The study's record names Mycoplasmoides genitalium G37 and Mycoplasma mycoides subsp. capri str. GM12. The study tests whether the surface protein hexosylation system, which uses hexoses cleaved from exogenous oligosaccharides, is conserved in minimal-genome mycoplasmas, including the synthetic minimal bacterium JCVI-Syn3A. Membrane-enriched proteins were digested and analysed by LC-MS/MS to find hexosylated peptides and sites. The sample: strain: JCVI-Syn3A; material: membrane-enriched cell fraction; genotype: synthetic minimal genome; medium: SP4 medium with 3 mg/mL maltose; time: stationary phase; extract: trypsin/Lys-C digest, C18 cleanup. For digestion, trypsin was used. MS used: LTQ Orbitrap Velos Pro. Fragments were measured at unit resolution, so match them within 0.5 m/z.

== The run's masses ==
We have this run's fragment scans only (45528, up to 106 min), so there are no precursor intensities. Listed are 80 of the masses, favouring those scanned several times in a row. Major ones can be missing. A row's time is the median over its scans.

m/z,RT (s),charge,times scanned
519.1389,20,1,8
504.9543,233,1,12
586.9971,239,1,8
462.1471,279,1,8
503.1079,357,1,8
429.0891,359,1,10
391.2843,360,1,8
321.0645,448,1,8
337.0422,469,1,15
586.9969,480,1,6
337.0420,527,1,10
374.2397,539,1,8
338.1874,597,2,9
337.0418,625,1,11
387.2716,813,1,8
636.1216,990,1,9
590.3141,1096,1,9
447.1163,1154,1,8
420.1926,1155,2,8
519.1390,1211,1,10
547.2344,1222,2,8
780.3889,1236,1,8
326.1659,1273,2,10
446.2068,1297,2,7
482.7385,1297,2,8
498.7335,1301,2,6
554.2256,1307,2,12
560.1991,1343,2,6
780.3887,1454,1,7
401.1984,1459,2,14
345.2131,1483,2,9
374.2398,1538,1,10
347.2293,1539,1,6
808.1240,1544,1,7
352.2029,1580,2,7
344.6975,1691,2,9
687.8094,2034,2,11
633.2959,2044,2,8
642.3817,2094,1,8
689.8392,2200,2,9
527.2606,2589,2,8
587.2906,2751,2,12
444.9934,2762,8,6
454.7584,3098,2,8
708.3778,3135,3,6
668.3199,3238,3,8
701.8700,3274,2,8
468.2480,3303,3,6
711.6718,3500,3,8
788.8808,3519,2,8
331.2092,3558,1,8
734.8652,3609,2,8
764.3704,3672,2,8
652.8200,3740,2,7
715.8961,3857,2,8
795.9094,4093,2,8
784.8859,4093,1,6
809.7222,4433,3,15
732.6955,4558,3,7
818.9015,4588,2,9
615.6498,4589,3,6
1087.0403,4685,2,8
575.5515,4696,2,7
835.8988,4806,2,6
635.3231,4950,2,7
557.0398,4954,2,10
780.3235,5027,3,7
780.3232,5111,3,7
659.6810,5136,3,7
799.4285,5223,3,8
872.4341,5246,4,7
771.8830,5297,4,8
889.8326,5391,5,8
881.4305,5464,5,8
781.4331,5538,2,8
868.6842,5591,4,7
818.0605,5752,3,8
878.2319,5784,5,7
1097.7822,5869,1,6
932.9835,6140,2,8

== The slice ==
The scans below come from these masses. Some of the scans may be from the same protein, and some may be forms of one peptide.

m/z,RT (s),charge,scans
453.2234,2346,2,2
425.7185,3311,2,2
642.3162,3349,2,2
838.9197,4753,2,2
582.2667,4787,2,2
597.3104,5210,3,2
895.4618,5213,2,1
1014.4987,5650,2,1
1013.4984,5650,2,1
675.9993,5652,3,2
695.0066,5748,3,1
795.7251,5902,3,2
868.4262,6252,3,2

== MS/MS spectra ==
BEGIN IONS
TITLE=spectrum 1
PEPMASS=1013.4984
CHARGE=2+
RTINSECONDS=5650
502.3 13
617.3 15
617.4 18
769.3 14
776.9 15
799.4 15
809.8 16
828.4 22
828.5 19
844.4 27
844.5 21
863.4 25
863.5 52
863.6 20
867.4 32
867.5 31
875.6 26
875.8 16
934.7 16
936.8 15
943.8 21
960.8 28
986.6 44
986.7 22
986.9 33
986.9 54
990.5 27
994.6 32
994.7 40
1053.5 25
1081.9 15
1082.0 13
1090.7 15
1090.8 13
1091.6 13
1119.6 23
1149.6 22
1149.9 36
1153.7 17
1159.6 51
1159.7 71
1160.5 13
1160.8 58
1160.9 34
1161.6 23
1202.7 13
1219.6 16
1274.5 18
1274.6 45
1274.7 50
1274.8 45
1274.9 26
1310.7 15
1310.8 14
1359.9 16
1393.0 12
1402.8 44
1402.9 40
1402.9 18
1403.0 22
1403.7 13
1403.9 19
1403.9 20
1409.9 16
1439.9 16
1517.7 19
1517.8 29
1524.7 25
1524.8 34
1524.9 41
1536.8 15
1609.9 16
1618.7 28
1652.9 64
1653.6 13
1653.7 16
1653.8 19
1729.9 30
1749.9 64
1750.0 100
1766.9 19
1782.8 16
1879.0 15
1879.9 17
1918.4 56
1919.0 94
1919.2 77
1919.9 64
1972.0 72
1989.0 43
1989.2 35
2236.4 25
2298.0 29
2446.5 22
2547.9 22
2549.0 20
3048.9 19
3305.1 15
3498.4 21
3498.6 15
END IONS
Candidate sequences:
- YIMTDKDWEQVDELIK [0.90]
From: lipoate--protein ligase (TS59_0577, A0AAE2EHI8, Mycoplasma mycoides)
Peak identities: 502.3 (y4), 617.4 (y5), 844.4 (y7), 1159.7 (y9), 1274.7 (y10), 1402.8 (y11), 1517.8 (y12), 1618.7 (y13), 1750.0 (y14), 875.6 (y14^2), 867.4 (b7), 1053.5 (b8), 1310.7 (b10), 1409.9 (b11), 1524.9 (b12), 1653.6 (b13), 1766.9 (b14), 1160.5 (y9+i)

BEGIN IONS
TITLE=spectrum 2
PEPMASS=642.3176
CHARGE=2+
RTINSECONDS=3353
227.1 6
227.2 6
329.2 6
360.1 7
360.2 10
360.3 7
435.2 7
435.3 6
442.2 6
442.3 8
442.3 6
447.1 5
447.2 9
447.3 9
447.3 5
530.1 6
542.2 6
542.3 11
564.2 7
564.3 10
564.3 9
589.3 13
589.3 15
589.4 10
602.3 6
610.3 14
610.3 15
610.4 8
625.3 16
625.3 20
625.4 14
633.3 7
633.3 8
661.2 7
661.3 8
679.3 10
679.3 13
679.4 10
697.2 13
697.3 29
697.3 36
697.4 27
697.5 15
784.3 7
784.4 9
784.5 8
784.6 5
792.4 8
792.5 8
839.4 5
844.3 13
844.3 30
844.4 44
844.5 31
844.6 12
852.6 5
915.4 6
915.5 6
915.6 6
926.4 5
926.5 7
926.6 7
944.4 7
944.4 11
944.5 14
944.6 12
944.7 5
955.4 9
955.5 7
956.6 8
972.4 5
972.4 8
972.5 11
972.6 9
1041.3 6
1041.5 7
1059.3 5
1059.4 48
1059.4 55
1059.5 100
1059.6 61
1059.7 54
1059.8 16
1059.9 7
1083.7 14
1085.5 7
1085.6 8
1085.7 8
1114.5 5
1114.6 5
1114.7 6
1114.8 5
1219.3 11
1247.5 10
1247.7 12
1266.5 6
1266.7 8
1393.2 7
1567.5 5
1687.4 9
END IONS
Candidate sequences:
- LSQYLDEPYR [0.80]
From: lipoate--protein ligase (TS59_0577, A0AAE2EHI8, Mycoplasma mycoides), if the peptide is right
Peak identities: 435.2 (y3), 564.3 (y4), 679.3 (y5), 792.4 (y6), 955.4 (y7), 1083.7 (y8), 542.3 (y8^2), 329.2 (b3), 661.3 (y5-H2O), 633.3 (precursor-H2O^2)

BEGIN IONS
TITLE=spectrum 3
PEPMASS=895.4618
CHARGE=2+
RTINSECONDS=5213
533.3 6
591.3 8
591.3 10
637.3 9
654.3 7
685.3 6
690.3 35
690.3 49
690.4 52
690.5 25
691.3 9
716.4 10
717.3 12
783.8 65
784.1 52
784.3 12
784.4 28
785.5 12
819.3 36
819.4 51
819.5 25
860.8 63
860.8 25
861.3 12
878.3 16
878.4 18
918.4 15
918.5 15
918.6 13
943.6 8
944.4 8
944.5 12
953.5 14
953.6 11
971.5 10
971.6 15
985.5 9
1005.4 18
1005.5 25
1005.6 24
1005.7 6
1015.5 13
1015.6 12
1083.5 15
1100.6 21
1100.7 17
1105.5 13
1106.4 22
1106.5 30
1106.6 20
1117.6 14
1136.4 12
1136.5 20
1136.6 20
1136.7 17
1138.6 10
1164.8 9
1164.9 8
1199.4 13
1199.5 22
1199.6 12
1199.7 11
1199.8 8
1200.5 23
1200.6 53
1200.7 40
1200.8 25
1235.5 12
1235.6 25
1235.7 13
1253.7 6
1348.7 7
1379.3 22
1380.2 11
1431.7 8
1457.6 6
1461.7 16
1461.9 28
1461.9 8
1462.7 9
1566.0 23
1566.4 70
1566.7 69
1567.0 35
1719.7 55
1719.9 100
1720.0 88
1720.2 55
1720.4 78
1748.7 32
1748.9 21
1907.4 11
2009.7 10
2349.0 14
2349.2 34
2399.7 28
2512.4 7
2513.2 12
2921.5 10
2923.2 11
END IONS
Candidate sequences:
- LDNVLVMSVEPGFGGQK [0.90]
From: Ribulose-phosphate 3-epimerase (rpe, A0AAE2EJ08, Mycoplasma mycoides)
Peak identities: 690.4 (y7), 819.4 (y8), 918.4 (y9), 1005.5 (y10), 1136.6 (y11), 1235.6 (y12), 1348.7 (y13), 654.3 (b6), 971.6 (b9), 1100.6 (b10), 637.3 (b6-NH3), 953.5 (b9-H2O), 1083.5 (b10-NH3), 943.6 (a9)

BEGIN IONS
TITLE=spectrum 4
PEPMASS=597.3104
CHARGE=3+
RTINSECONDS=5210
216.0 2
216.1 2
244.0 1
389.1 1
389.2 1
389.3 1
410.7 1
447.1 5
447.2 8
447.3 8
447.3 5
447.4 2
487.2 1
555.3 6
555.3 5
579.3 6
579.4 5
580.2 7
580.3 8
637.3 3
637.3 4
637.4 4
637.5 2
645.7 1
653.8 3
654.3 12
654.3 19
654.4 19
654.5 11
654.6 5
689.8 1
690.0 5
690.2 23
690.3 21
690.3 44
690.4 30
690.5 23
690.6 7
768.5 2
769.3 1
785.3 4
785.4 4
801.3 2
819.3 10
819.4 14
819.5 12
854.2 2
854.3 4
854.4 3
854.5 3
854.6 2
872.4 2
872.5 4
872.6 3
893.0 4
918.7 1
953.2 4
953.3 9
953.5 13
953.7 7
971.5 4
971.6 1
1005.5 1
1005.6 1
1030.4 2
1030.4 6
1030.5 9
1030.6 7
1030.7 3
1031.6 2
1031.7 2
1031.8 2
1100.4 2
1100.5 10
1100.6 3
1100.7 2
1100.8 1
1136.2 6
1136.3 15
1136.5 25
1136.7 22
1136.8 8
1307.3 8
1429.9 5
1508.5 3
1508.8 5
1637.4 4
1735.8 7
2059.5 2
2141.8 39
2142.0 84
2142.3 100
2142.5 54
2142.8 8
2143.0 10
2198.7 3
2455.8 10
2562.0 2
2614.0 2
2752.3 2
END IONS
Same neutral mass as scan 3, at another charge and at about the same time. Recurring here: scan 3's b6, b9, b10, y7, y8, y10 and y11.
Candidate sequences:
- LDNVLVMSVEPGFGGQK [0.90]
From: Ribulose-phosphate 3-epimerase (rpe, A0AAE2EJ08, Mycoplasma mycoides)
Peak identities: 389.2 (y4), 690.3 (y7), 819.4 (y8), 1005.6 (y10), 1136.5 (y11), 555.3 (b5), 654.3 (b6), 785.4 (b7), 872.5 (b8), 971.5 (b9), 1100.5 (b10), 637.3 (b6-NH3), 768.5 (b7-NH3), 854.3 (b8-H2O), 953.5 (b9-H2O), 769.3 (b7-NH3+i)

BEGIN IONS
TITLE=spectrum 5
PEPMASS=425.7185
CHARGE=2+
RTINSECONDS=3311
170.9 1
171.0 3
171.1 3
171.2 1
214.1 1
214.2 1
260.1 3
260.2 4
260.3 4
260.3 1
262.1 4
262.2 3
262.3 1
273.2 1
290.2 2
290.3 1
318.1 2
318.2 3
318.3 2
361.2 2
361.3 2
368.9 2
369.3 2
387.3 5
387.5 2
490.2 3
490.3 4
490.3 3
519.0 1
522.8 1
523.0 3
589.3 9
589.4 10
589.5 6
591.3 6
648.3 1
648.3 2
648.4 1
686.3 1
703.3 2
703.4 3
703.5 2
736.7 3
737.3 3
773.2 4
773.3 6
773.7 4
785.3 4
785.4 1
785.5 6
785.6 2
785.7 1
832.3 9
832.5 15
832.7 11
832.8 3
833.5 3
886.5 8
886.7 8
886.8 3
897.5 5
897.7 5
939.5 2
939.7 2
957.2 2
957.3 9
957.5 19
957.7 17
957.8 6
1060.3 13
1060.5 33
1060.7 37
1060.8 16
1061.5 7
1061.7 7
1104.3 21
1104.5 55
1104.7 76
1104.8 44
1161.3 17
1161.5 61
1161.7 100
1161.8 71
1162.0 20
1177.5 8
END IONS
Candidate sequences:
- FNVDDLK [0.35]
From: lipoate--protein ligase (TS59_0577, A0AAE2EHI8, Mycoplasma mycoides), if the peptide is right
Peak identities: 260.2 (y2), 490.3 (y4), 589.4 (y5), 703.4 (y6), 262.1 (b2), 591.3 (b5)

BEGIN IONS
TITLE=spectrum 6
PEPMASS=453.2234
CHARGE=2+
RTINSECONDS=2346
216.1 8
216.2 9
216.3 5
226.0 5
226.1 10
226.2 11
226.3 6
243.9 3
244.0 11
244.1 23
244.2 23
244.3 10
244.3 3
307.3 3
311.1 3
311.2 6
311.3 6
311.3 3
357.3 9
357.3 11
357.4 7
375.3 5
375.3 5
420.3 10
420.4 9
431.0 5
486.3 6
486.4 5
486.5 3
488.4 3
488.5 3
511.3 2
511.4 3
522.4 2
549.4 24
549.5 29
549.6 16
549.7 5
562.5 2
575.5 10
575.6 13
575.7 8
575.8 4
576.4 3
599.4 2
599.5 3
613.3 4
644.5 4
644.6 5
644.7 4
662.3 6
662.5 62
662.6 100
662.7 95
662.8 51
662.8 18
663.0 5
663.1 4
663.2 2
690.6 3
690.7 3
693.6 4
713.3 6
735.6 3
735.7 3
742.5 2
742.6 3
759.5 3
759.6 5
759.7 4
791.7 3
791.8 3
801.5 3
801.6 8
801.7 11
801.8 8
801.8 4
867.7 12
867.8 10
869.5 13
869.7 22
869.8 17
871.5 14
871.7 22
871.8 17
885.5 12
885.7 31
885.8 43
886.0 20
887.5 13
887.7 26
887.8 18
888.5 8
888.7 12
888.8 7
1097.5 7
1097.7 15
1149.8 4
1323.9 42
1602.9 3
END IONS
Candidate sequences:
- NELELC[Carbamidomethyl]K [0.85]
From: Ribulose-phosphate 3-epimerase (rpe, A0AAE2EJ08, Mycoplasma mycoides)
Peak identities: 307.3 (y2), 420.3 (y3), 549.5 (y4), 662.6 (y5), 791.7 (y6), 244.1 (b2), 357.3 (b3), 486.3 (b4), 599.5 (b5), 759.6 (b6), 644.6 (y5-H2O), 226.2 (b2-H2O), 742.6 (b6-NH3), 216.2 (a2)

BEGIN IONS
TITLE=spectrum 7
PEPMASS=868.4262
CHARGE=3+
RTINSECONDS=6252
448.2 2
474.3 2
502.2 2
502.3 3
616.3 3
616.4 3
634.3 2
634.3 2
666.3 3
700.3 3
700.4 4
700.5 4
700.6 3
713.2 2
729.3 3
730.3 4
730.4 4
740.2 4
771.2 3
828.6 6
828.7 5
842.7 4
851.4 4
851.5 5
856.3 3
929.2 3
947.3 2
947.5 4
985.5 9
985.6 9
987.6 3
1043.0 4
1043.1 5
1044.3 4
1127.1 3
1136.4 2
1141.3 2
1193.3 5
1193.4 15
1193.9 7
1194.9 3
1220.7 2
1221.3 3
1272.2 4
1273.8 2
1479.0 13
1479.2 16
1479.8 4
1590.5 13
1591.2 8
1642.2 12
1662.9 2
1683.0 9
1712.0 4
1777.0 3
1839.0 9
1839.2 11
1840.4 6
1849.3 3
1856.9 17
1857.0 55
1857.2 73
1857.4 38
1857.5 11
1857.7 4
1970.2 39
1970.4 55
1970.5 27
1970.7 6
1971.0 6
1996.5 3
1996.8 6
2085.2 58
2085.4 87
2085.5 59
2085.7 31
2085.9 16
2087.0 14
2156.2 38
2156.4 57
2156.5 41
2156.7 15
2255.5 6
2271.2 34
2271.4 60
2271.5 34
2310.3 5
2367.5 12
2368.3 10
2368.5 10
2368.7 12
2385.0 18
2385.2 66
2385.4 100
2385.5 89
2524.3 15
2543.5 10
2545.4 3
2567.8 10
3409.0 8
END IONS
Candidate sequences:
- AFNDADLQSYFFNEIKPEEVVK [0.99]
From: lipoate--protein ligase (TS59_0577, A0AAE2EHI8, Mycoplasma mycoides)
Peak identities: 474.3 (y4), 700.5 (y6), 828.6 (y7), 1479.2 (y12), 740.2 (y12^2), 1642.2 (y13), 1857.2 (y15), 929.2 (y15^2), 1970.4 (y16), 985.5 (y16^2), 2085.4 (y17), 1043.1 (y17^2), 2156.4 (y18), 2271.4 (y19), 1136.4 (y19^2), 2385.4 (y20), 1193.4 (y20^2), 634.3 (b6), 1662.9 (b14), 1712.0 (y14-NH3), 856.3 (y14-H2O^2), 1839.2 (y15-H2O), 2367.5 (y20-H2O), 2368.3 (y20-NH3), 616.3 (b6-H2O), 730.4 (b7-NH3), 1840.4 (y15-H2O+i)

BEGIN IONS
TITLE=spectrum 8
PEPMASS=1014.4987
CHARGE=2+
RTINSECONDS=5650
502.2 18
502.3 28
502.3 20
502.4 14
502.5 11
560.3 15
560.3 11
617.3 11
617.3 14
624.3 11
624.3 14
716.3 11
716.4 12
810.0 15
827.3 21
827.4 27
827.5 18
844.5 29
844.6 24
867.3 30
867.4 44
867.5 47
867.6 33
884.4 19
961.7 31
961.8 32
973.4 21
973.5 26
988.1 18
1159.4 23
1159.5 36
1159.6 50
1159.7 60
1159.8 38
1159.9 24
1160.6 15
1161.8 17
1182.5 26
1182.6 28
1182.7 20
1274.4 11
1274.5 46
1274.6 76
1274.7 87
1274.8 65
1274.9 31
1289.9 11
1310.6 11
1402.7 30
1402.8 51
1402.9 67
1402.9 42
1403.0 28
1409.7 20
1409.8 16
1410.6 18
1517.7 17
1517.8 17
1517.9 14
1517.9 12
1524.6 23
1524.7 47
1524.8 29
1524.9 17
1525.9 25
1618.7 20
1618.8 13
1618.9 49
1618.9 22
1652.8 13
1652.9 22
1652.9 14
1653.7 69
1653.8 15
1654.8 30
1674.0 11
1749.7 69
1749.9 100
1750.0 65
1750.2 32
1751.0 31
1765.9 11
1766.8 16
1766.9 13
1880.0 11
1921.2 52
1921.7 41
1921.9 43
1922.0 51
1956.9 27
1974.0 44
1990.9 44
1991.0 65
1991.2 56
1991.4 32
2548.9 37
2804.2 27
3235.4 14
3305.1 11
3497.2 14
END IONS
Candidate sequences:
- YIMTDKDWEQVDELIK at M+2 [0.99]
From: lipoate--protein ligase (TS59_0577, A0AAE2EHI8, Mycoplasma mycoides)
Peak identities: 502.3 (y4), 617.3 (y5), 716.4 (y6), 844.5 (y7), 973.5 (y8), 1159.7 (y9), 1274.7 (y10), 1402.9 (y11), 1517.8 (y12), 1618.9 (y13), 810.0 (y13^2), 1749.9 (y14), 624.3 (b5), 867.5 (b7), 1182.6 (b9), 1310.6 (b10), 1409.7 (b11), 1524.7 (b12), 1653.7 (b13), 1766.8 (b14), 1880.0 (b15), 827.4 (y7-NH3 or b13^2)

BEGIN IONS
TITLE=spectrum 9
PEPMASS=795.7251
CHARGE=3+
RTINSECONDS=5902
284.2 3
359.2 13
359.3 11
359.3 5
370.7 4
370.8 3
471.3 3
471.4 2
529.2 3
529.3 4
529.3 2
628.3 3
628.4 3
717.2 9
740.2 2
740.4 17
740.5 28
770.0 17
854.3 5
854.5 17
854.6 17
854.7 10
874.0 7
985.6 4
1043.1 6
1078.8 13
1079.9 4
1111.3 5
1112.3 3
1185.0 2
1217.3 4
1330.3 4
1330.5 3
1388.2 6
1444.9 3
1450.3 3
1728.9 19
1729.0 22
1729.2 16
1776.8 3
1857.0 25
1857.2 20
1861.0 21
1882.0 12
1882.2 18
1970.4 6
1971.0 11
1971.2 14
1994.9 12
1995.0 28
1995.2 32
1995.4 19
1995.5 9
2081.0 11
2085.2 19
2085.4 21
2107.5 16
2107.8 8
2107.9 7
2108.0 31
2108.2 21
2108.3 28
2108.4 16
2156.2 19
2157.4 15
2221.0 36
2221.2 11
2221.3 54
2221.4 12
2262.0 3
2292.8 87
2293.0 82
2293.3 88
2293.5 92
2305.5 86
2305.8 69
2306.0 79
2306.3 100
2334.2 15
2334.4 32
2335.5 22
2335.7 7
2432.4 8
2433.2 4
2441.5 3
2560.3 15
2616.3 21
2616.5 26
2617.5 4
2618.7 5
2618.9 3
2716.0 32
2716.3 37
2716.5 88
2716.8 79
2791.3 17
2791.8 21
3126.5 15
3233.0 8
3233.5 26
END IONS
Candidate sequences:
- NDADLQSYFFNEIKPEEVVK [0.30]
From: lipoate--protein ligase (TS59_0577, A0AAE2EHI8, Mycoplasma mycoides), if the peptide is right
Peak identities: 471.3 (y8^2), 740.2 (y12^2), 1729.0 (y14), 1857.0 (y15), 985.6 (y16^2), 2085.2 (y17), 1043.1 (y17^2), 2156.2 (y18), 1078.8 (y18^2), 529.3 (b5), 284.2 (b3-NH3), 2221.0 (b19-H2O), 1111.3 (b19-H2O^2), 2157.4 (y18+i)

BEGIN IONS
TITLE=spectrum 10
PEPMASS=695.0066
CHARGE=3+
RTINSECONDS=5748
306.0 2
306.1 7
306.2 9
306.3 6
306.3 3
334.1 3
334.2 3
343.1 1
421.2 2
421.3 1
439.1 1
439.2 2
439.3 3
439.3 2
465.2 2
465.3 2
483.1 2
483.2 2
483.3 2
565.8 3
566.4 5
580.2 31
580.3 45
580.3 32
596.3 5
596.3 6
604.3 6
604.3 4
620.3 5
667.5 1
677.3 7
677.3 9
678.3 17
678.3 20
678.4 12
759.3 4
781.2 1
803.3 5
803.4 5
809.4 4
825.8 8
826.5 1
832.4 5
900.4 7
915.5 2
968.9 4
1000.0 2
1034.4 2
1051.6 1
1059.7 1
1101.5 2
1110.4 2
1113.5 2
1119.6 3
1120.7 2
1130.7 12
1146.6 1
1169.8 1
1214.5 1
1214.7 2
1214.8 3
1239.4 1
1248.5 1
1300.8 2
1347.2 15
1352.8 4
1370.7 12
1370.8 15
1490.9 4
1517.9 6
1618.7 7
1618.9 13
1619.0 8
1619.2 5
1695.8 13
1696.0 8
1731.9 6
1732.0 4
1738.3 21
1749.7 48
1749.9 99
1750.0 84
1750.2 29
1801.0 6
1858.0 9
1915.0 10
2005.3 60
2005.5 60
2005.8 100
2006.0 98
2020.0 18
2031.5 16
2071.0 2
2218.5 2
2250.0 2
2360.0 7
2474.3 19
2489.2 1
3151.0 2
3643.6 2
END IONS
Candidate sequences:
- [Carbamidomethyl]-YIMTDKDWEQVDELIK [0.40]
From: lipoate--protein ligase (TS59_0577, A0AAE2EHI8, Mycoplasma mycoides), if the peptide is right
Peak identities: 580.3 (y9^2), 1517.9 (y12), 759.3 (y12^2), 1618.9 (y13), 1749.9 (y14), 334.2 (b2), 465.2 (b3), 566.4 (b4), 809.4 (b6), 1239.4 (b9), 620.3 (b9^2), 968.9 (b15^2), 1731.9 (y14-H2O), 306.2 (a2)

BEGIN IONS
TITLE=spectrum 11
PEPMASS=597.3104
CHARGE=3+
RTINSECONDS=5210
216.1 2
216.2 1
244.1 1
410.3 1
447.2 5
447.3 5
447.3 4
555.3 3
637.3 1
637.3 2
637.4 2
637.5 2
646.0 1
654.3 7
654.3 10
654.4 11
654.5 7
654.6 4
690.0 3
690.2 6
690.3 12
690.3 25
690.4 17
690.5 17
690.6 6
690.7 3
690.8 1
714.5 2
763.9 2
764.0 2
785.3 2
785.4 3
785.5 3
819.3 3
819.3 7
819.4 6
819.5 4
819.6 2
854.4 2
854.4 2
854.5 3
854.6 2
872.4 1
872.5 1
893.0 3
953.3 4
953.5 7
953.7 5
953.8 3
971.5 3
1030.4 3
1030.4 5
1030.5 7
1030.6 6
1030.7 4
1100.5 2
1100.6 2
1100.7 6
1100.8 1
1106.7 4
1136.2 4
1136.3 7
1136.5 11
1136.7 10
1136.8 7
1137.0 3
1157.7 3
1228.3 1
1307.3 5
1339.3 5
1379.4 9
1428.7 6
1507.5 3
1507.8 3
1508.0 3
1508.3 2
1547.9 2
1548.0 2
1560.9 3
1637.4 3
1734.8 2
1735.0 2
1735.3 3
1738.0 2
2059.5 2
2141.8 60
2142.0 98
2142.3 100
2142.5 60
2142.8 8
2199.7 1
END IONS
The same precursor as scan 4 and at about the same time. The peaks in common include that scan's b6, b7, b8, b9, b10, y7, y8 and y11.
Candidate sequences:
- LDNVLVMSVEPGFGGQK [0.90]
From: Ribulose-phosphate 3-epimerase (rpe, A0AAE2EJ08, Mycoplasma mycoides)
Peak identities: 690.3 (y7), 819.3 (y8), 1136.5 (y11), 555.3 (b5), 654.4 (b6), 785.4 (b7), 872.5 (b8), 971.5 (b9), 1100.7 (b10), 637.4 (b6-NH3), 854.5 (b8-H2O), 953.5 (b9-H2O)

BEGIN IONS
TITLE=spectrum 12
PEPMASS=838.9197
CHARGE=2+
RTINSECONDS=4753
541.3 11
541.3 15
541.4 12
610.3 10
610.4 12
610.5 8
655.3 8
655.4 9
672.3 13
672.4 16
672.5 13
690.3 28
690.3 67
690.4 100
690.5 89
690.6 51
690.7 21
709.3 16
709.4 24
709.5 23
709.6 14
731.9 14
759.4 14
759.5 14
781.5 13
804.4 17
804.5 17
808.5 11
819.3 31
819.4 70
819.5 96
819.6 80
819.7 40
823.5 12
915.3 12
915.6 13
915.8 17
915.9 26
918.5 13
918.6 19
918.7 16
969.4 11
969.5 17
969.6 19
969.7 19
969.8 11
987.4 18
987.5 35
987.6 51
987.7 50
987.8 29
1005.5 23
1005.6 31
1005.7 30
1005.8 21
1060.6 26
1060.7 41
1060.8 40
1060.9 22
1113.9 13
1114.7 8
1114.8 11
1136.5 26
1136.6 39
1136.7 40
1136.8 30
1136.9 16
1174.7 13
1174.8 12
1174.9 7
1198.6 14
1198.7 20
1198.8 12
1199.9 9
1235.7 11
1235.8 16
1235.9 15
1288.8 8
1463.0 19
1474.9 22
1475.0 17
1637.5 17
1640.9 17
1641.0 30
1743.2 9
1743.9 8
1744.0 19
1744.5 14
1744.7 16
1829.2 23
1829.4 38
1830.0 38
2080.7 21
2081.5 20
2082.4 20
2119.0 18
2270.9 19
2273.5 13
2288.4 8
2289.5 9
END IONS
Compared with scan 3, this peptide measures about 113.08 Da lighter. Shared peaks include that scan's y7, y8, y9, y10, y11 and y12. Moved by the same mass: that scan's b6 to 541.3 (b5 here), b10 to 987.6 (b9 here).
Candidate sequences:
- DNVLVMSVEPGFGGQK [0.90]
From: Ribulose-phosphate 3-epimerase (rpe, A0AAE2EJ08, Mycoplasma mycoides)
Peak identities: 690.4 (y7), 819.5 (y8), 918.6 (y9), 1005.6 (y10), 1136.7 (y11), 1235.8 (y12), 781.5 (y15^2), 541.3 (b5), 672.4 (b6), 759.5 (b7), 987.6 (b9), 1288.8 (b12), 655.4 (b6-NH3), 969.6 (b9-H2O)

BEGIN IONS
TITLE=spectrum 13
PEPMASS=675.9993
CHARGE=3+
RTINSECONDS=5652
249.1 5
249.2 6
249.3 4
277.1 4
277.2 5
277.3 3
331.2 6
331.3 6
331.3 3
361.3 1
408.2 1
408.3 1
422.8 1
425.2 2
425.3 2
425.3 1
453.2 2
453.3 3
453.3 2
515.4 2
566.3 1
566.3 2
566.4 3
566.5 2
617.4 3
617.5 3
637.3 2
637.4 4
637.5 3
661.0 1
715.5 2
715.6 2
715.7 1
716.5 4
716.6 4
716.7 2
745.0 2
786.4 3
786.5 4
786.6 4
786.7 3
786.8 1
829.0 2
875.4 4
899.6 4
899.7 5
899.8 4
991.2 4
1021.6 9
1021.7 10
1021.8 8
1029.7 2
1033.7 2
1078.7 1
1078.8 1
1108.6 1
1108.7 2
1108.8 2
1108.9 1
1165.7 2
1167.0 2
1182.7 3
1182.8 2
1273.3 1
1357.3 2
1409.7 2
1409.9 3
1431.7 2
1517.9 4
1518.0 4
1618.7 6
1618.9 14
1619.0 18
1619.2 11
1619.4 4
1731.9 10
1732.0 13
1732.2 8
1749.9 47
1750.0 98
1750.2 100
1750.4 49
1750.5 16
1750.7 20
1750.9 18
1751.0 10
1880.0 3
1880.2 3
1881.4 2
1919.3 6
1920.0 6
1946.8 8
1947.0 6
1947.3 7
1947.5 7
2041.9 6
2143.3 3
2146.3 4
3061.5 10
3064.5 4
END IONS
The same neutral mass as scan 1, in a different charge state and at about the same time. The peaks in common include scan 1's b11, y5, y12, y13 and y14.
Candidate sequences:
- YIMTDKDWEQVDELIK [0.90]
From: lipoate--protein ligase (TS59_0577, A0AAE2EHI8, Mycoplasma mycoides)
Peak identities: 617.4 (y5), 716.5 (y6), 1517.9 (y12), 1619.0 (y13), 1750.2 (y14), 277.2 (b2), 1182.7 (b9), 1409.9 (b11), 1880.2 (b15), 1732.0 (y14-H2O), 1165.7 (b9-NH3), 249.3 (a2), 1881.4 (b15+i)

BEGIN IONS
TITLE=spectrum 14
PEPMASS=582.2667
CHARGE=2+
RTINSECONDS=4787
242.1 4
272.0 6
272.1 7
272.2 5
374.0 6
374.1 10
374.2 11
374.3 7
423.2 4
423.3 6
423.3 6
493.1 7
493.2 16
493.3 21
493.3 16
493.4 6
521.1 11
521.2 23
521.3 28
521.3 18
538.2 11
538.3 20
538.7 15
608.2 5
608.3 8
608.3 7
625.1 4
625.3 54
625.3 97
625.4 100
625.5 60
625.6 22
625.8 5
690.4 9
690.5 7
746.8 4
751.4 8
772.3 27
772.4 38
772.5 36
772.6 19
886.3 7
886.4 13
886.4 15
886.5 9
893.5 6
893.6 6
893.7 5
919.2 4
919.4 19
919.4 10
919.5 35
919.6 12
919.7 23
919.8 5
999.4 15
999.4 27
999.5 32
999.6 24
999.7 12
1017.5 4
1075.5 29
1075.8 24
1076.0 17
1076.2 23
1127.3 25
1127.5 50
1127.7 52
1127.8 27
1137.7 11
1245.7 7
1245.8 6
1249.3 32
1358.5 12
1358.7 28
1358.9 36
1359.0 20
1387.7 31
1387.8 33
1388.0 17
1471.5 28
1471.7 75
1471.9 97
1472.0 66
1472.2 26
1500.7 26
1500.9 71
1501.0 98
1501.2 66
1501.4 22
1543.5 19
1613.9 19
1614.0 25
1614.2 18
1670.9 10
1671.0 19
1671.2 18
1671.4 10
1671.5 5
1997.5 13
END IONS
Candidate sequences:
- EDFFSDYIK [0.90]
From: Ribulose-phosphate 3-epimerase (rpe, A0AAE2EJ08, Mycoplasma mycoides)
Peak identities: 423.3 (y3), 538.3 (y4), 625.4 (y5), 772.4 (y6), 919.5 (y7), 374.2 (b3-H2O), 886.4 (b7-H2O), 999.5 (b8-H2O), 521.2 (b4-H2O or y4-NH3)

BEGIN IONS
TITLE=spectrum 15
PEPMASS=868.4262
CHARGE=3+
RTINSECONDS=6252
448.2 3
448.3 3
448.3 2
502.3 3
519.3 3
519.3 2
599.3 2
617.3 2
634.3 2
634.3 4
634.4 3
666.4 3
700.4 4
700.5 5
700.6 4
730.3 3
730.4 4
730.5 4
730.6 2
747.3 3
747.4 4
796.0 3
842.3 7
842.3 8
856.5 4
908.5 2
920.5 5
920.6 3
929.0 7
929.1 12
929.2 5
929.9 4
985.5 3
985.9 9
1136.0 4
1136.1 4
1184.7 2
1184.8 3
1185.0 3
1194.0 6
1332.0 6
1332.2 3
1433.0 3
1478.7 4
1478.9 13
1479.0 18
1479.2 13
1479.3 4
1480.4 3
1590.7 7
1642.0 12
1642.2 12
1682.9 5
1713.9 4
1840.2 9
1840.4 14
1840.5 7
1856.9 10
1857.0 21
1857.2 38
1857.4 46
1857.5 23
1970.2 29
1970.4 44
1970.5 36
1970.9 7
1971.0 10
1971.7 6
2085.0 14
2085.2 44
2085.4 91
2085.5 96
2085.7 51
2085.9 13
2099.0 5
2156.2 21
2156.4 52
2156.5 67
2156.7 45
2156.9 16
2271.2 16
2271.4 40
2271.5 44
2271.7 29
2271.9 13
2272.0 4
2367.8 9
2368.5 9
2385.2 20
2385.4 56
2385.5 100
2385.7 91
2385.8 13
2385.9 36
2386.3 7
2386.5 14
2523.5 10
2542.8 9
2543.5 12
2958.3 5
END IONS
The same precursor as scan 7 and at about the same time. Recurring here: scan 7's y15, y15^2, y16, y16^2, y17, y18, y19 and y20.
Candidate sequences:
- AFNDADLQSYFFNEIKPEEVVK [0.90]
From: lipoate--protein ligase (TS59_0577, A0AAE2EHI8, Mycoplasma mycoides)
Peak identities: 700.5 (y6), 1332.0 (y11), 1479.0 (y12), 1642.0 (y13), 1857.4 (y15), 929.1 (y15^2), 1970.4 (y16), 985.9 (y16^2), 2085.5 (y17), 2156.5 (y18), 2271.5 (y19), 2385.5 (y20), 796.0 (y20^3), 448.3 (b4), 519.3 (b5), 634.3 (b6), 747.4 (b7), 1840.2 (y15-NH3), 2368.5 (y20-NH3), 617.3 (b6-NH3), 730.4 (b7-NH3)

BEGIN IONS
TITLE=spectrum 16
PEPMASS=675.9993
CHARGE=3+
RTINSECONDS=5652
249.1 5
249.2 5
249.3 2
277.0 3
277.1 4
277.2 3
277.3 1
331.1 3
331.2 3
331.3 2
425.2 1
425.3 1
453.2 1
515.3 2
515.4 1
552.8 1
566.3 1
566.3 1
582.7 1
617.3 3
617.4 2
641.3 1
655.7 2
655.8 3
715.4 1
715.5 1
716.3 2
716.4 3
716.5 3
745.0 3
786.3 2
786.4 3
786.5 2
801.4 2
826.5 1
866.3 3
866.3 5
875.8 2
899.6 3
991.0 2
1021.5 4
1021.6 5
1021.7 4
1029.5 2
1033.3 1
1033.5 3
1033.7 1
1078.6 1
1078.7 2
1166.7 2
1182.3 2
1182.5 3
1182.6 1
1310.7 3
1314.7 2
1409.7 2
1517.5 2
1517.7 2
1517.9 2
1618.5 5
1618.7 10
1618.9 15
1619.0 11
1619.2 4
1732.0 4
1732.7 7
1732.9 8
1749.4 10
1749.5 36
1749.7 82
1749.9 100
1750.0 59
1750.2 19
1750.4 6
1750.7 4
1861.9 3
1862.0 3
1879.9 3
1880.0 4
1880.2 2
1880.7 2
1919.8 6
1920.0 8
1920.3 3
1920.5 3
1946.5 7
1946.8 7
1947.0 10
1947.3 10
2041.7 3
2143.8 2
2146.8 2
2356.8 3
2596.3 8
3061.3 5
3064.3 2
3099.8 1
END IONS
Same precursor as scan 13 and at about the same time. The peaks in common include scan 13's b9, b11, b15, y5, y6, y12, y13 and y14.
Candidate sequences:
- YIMTDKDWEQVDELIK [0.90]
From: lipoate--protein ligase (TS59_0577, A0AAE2EHI8, Mycoplasma mycoides)
Peak identities: 617.3 (y5), 716.4 (y6), 1517.7 (y12), 1618.9 (y13), 1749.9 (y14), 277.1 (b2), 1182.5 (b9), 1310.7 (b10), 655.8 (b10^2), 1409.7 (b11), 1880.0 (b15), 1732.9 (y14-NH3), 866.3 (y14-H2O^2), 1861.9 (b15-H2O), 249.1 (a2)

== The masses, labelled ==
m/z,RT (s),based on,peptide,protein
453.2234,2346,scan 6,NELELC[Carbamidomethyl]K,rpe
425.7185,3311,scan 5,FNVDDLK (only a guess),"lipoate--protein ligase (A0AAE2EHI8), if the peptide is right"
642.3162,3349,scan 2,LSQYLDEPYR (uncertain),"lipoate--protein ligase (A0AAE2EHI8), if the peptide is right"
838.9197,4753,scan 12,DNVLVMSVEPGFGGQK,rpe
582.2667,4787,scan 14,EDFFSDYIK,rpe
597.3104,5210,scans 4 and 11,LDNVLVMSVEPGFGGQK,rpe
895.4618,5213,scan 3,LDNVLVMSVEPGFGGQK,rpe
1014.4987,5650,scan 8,YIMTDKDWEQVDELIK at M+2,lipoate--protein ligase (A0AAE2EHI8)
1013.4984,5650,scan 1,YIMTDKDWEQVDELIK,lipoate--protein ligase (A0AAE2EHI8)
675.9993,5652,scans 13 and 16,YIMTDKDWEQVDELIK,lipoate--protein ligase (A0AAE2EHI8)
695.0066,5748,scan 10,[Carbamidomethyl]-YIMTDKDWEQVDELIK (only a guess),"lipoate--protein ligase (A0AAE2EHI8), if the peptide is right"
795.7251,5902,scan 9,NDADLQSYFFNEIKPEEVVK (only a guess),"lipoate--protein ligase (A0AAE2EHI8), if the peptide is right"
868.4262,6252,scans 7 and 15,AFNDADLQSYFFNEIKPEEVVK,lipoate--protein ligase (A0AAE2EHI8)

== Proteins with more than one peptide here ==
- Scans 1, 7, 8, 13, 15 and 16: 2 peptides of lipoate--protein ligase (TS59_0577, A0AAE2EHI8, Mycoplasma mycoides). These scans cover residues 228-243 and 318-339 of its 345 residues. Scans 2, 5, 9 and 10 may belong here too.
- Scans 3, 4, 6, 11, 12 and 14: 4 peptides of Ribulose-phosphate 3-epimerase (rpe, A0AAE2EJ08, Mycoplasma mycoides). These scans cover residues 20-26, 78-86 and 139-155 of its 225 residues.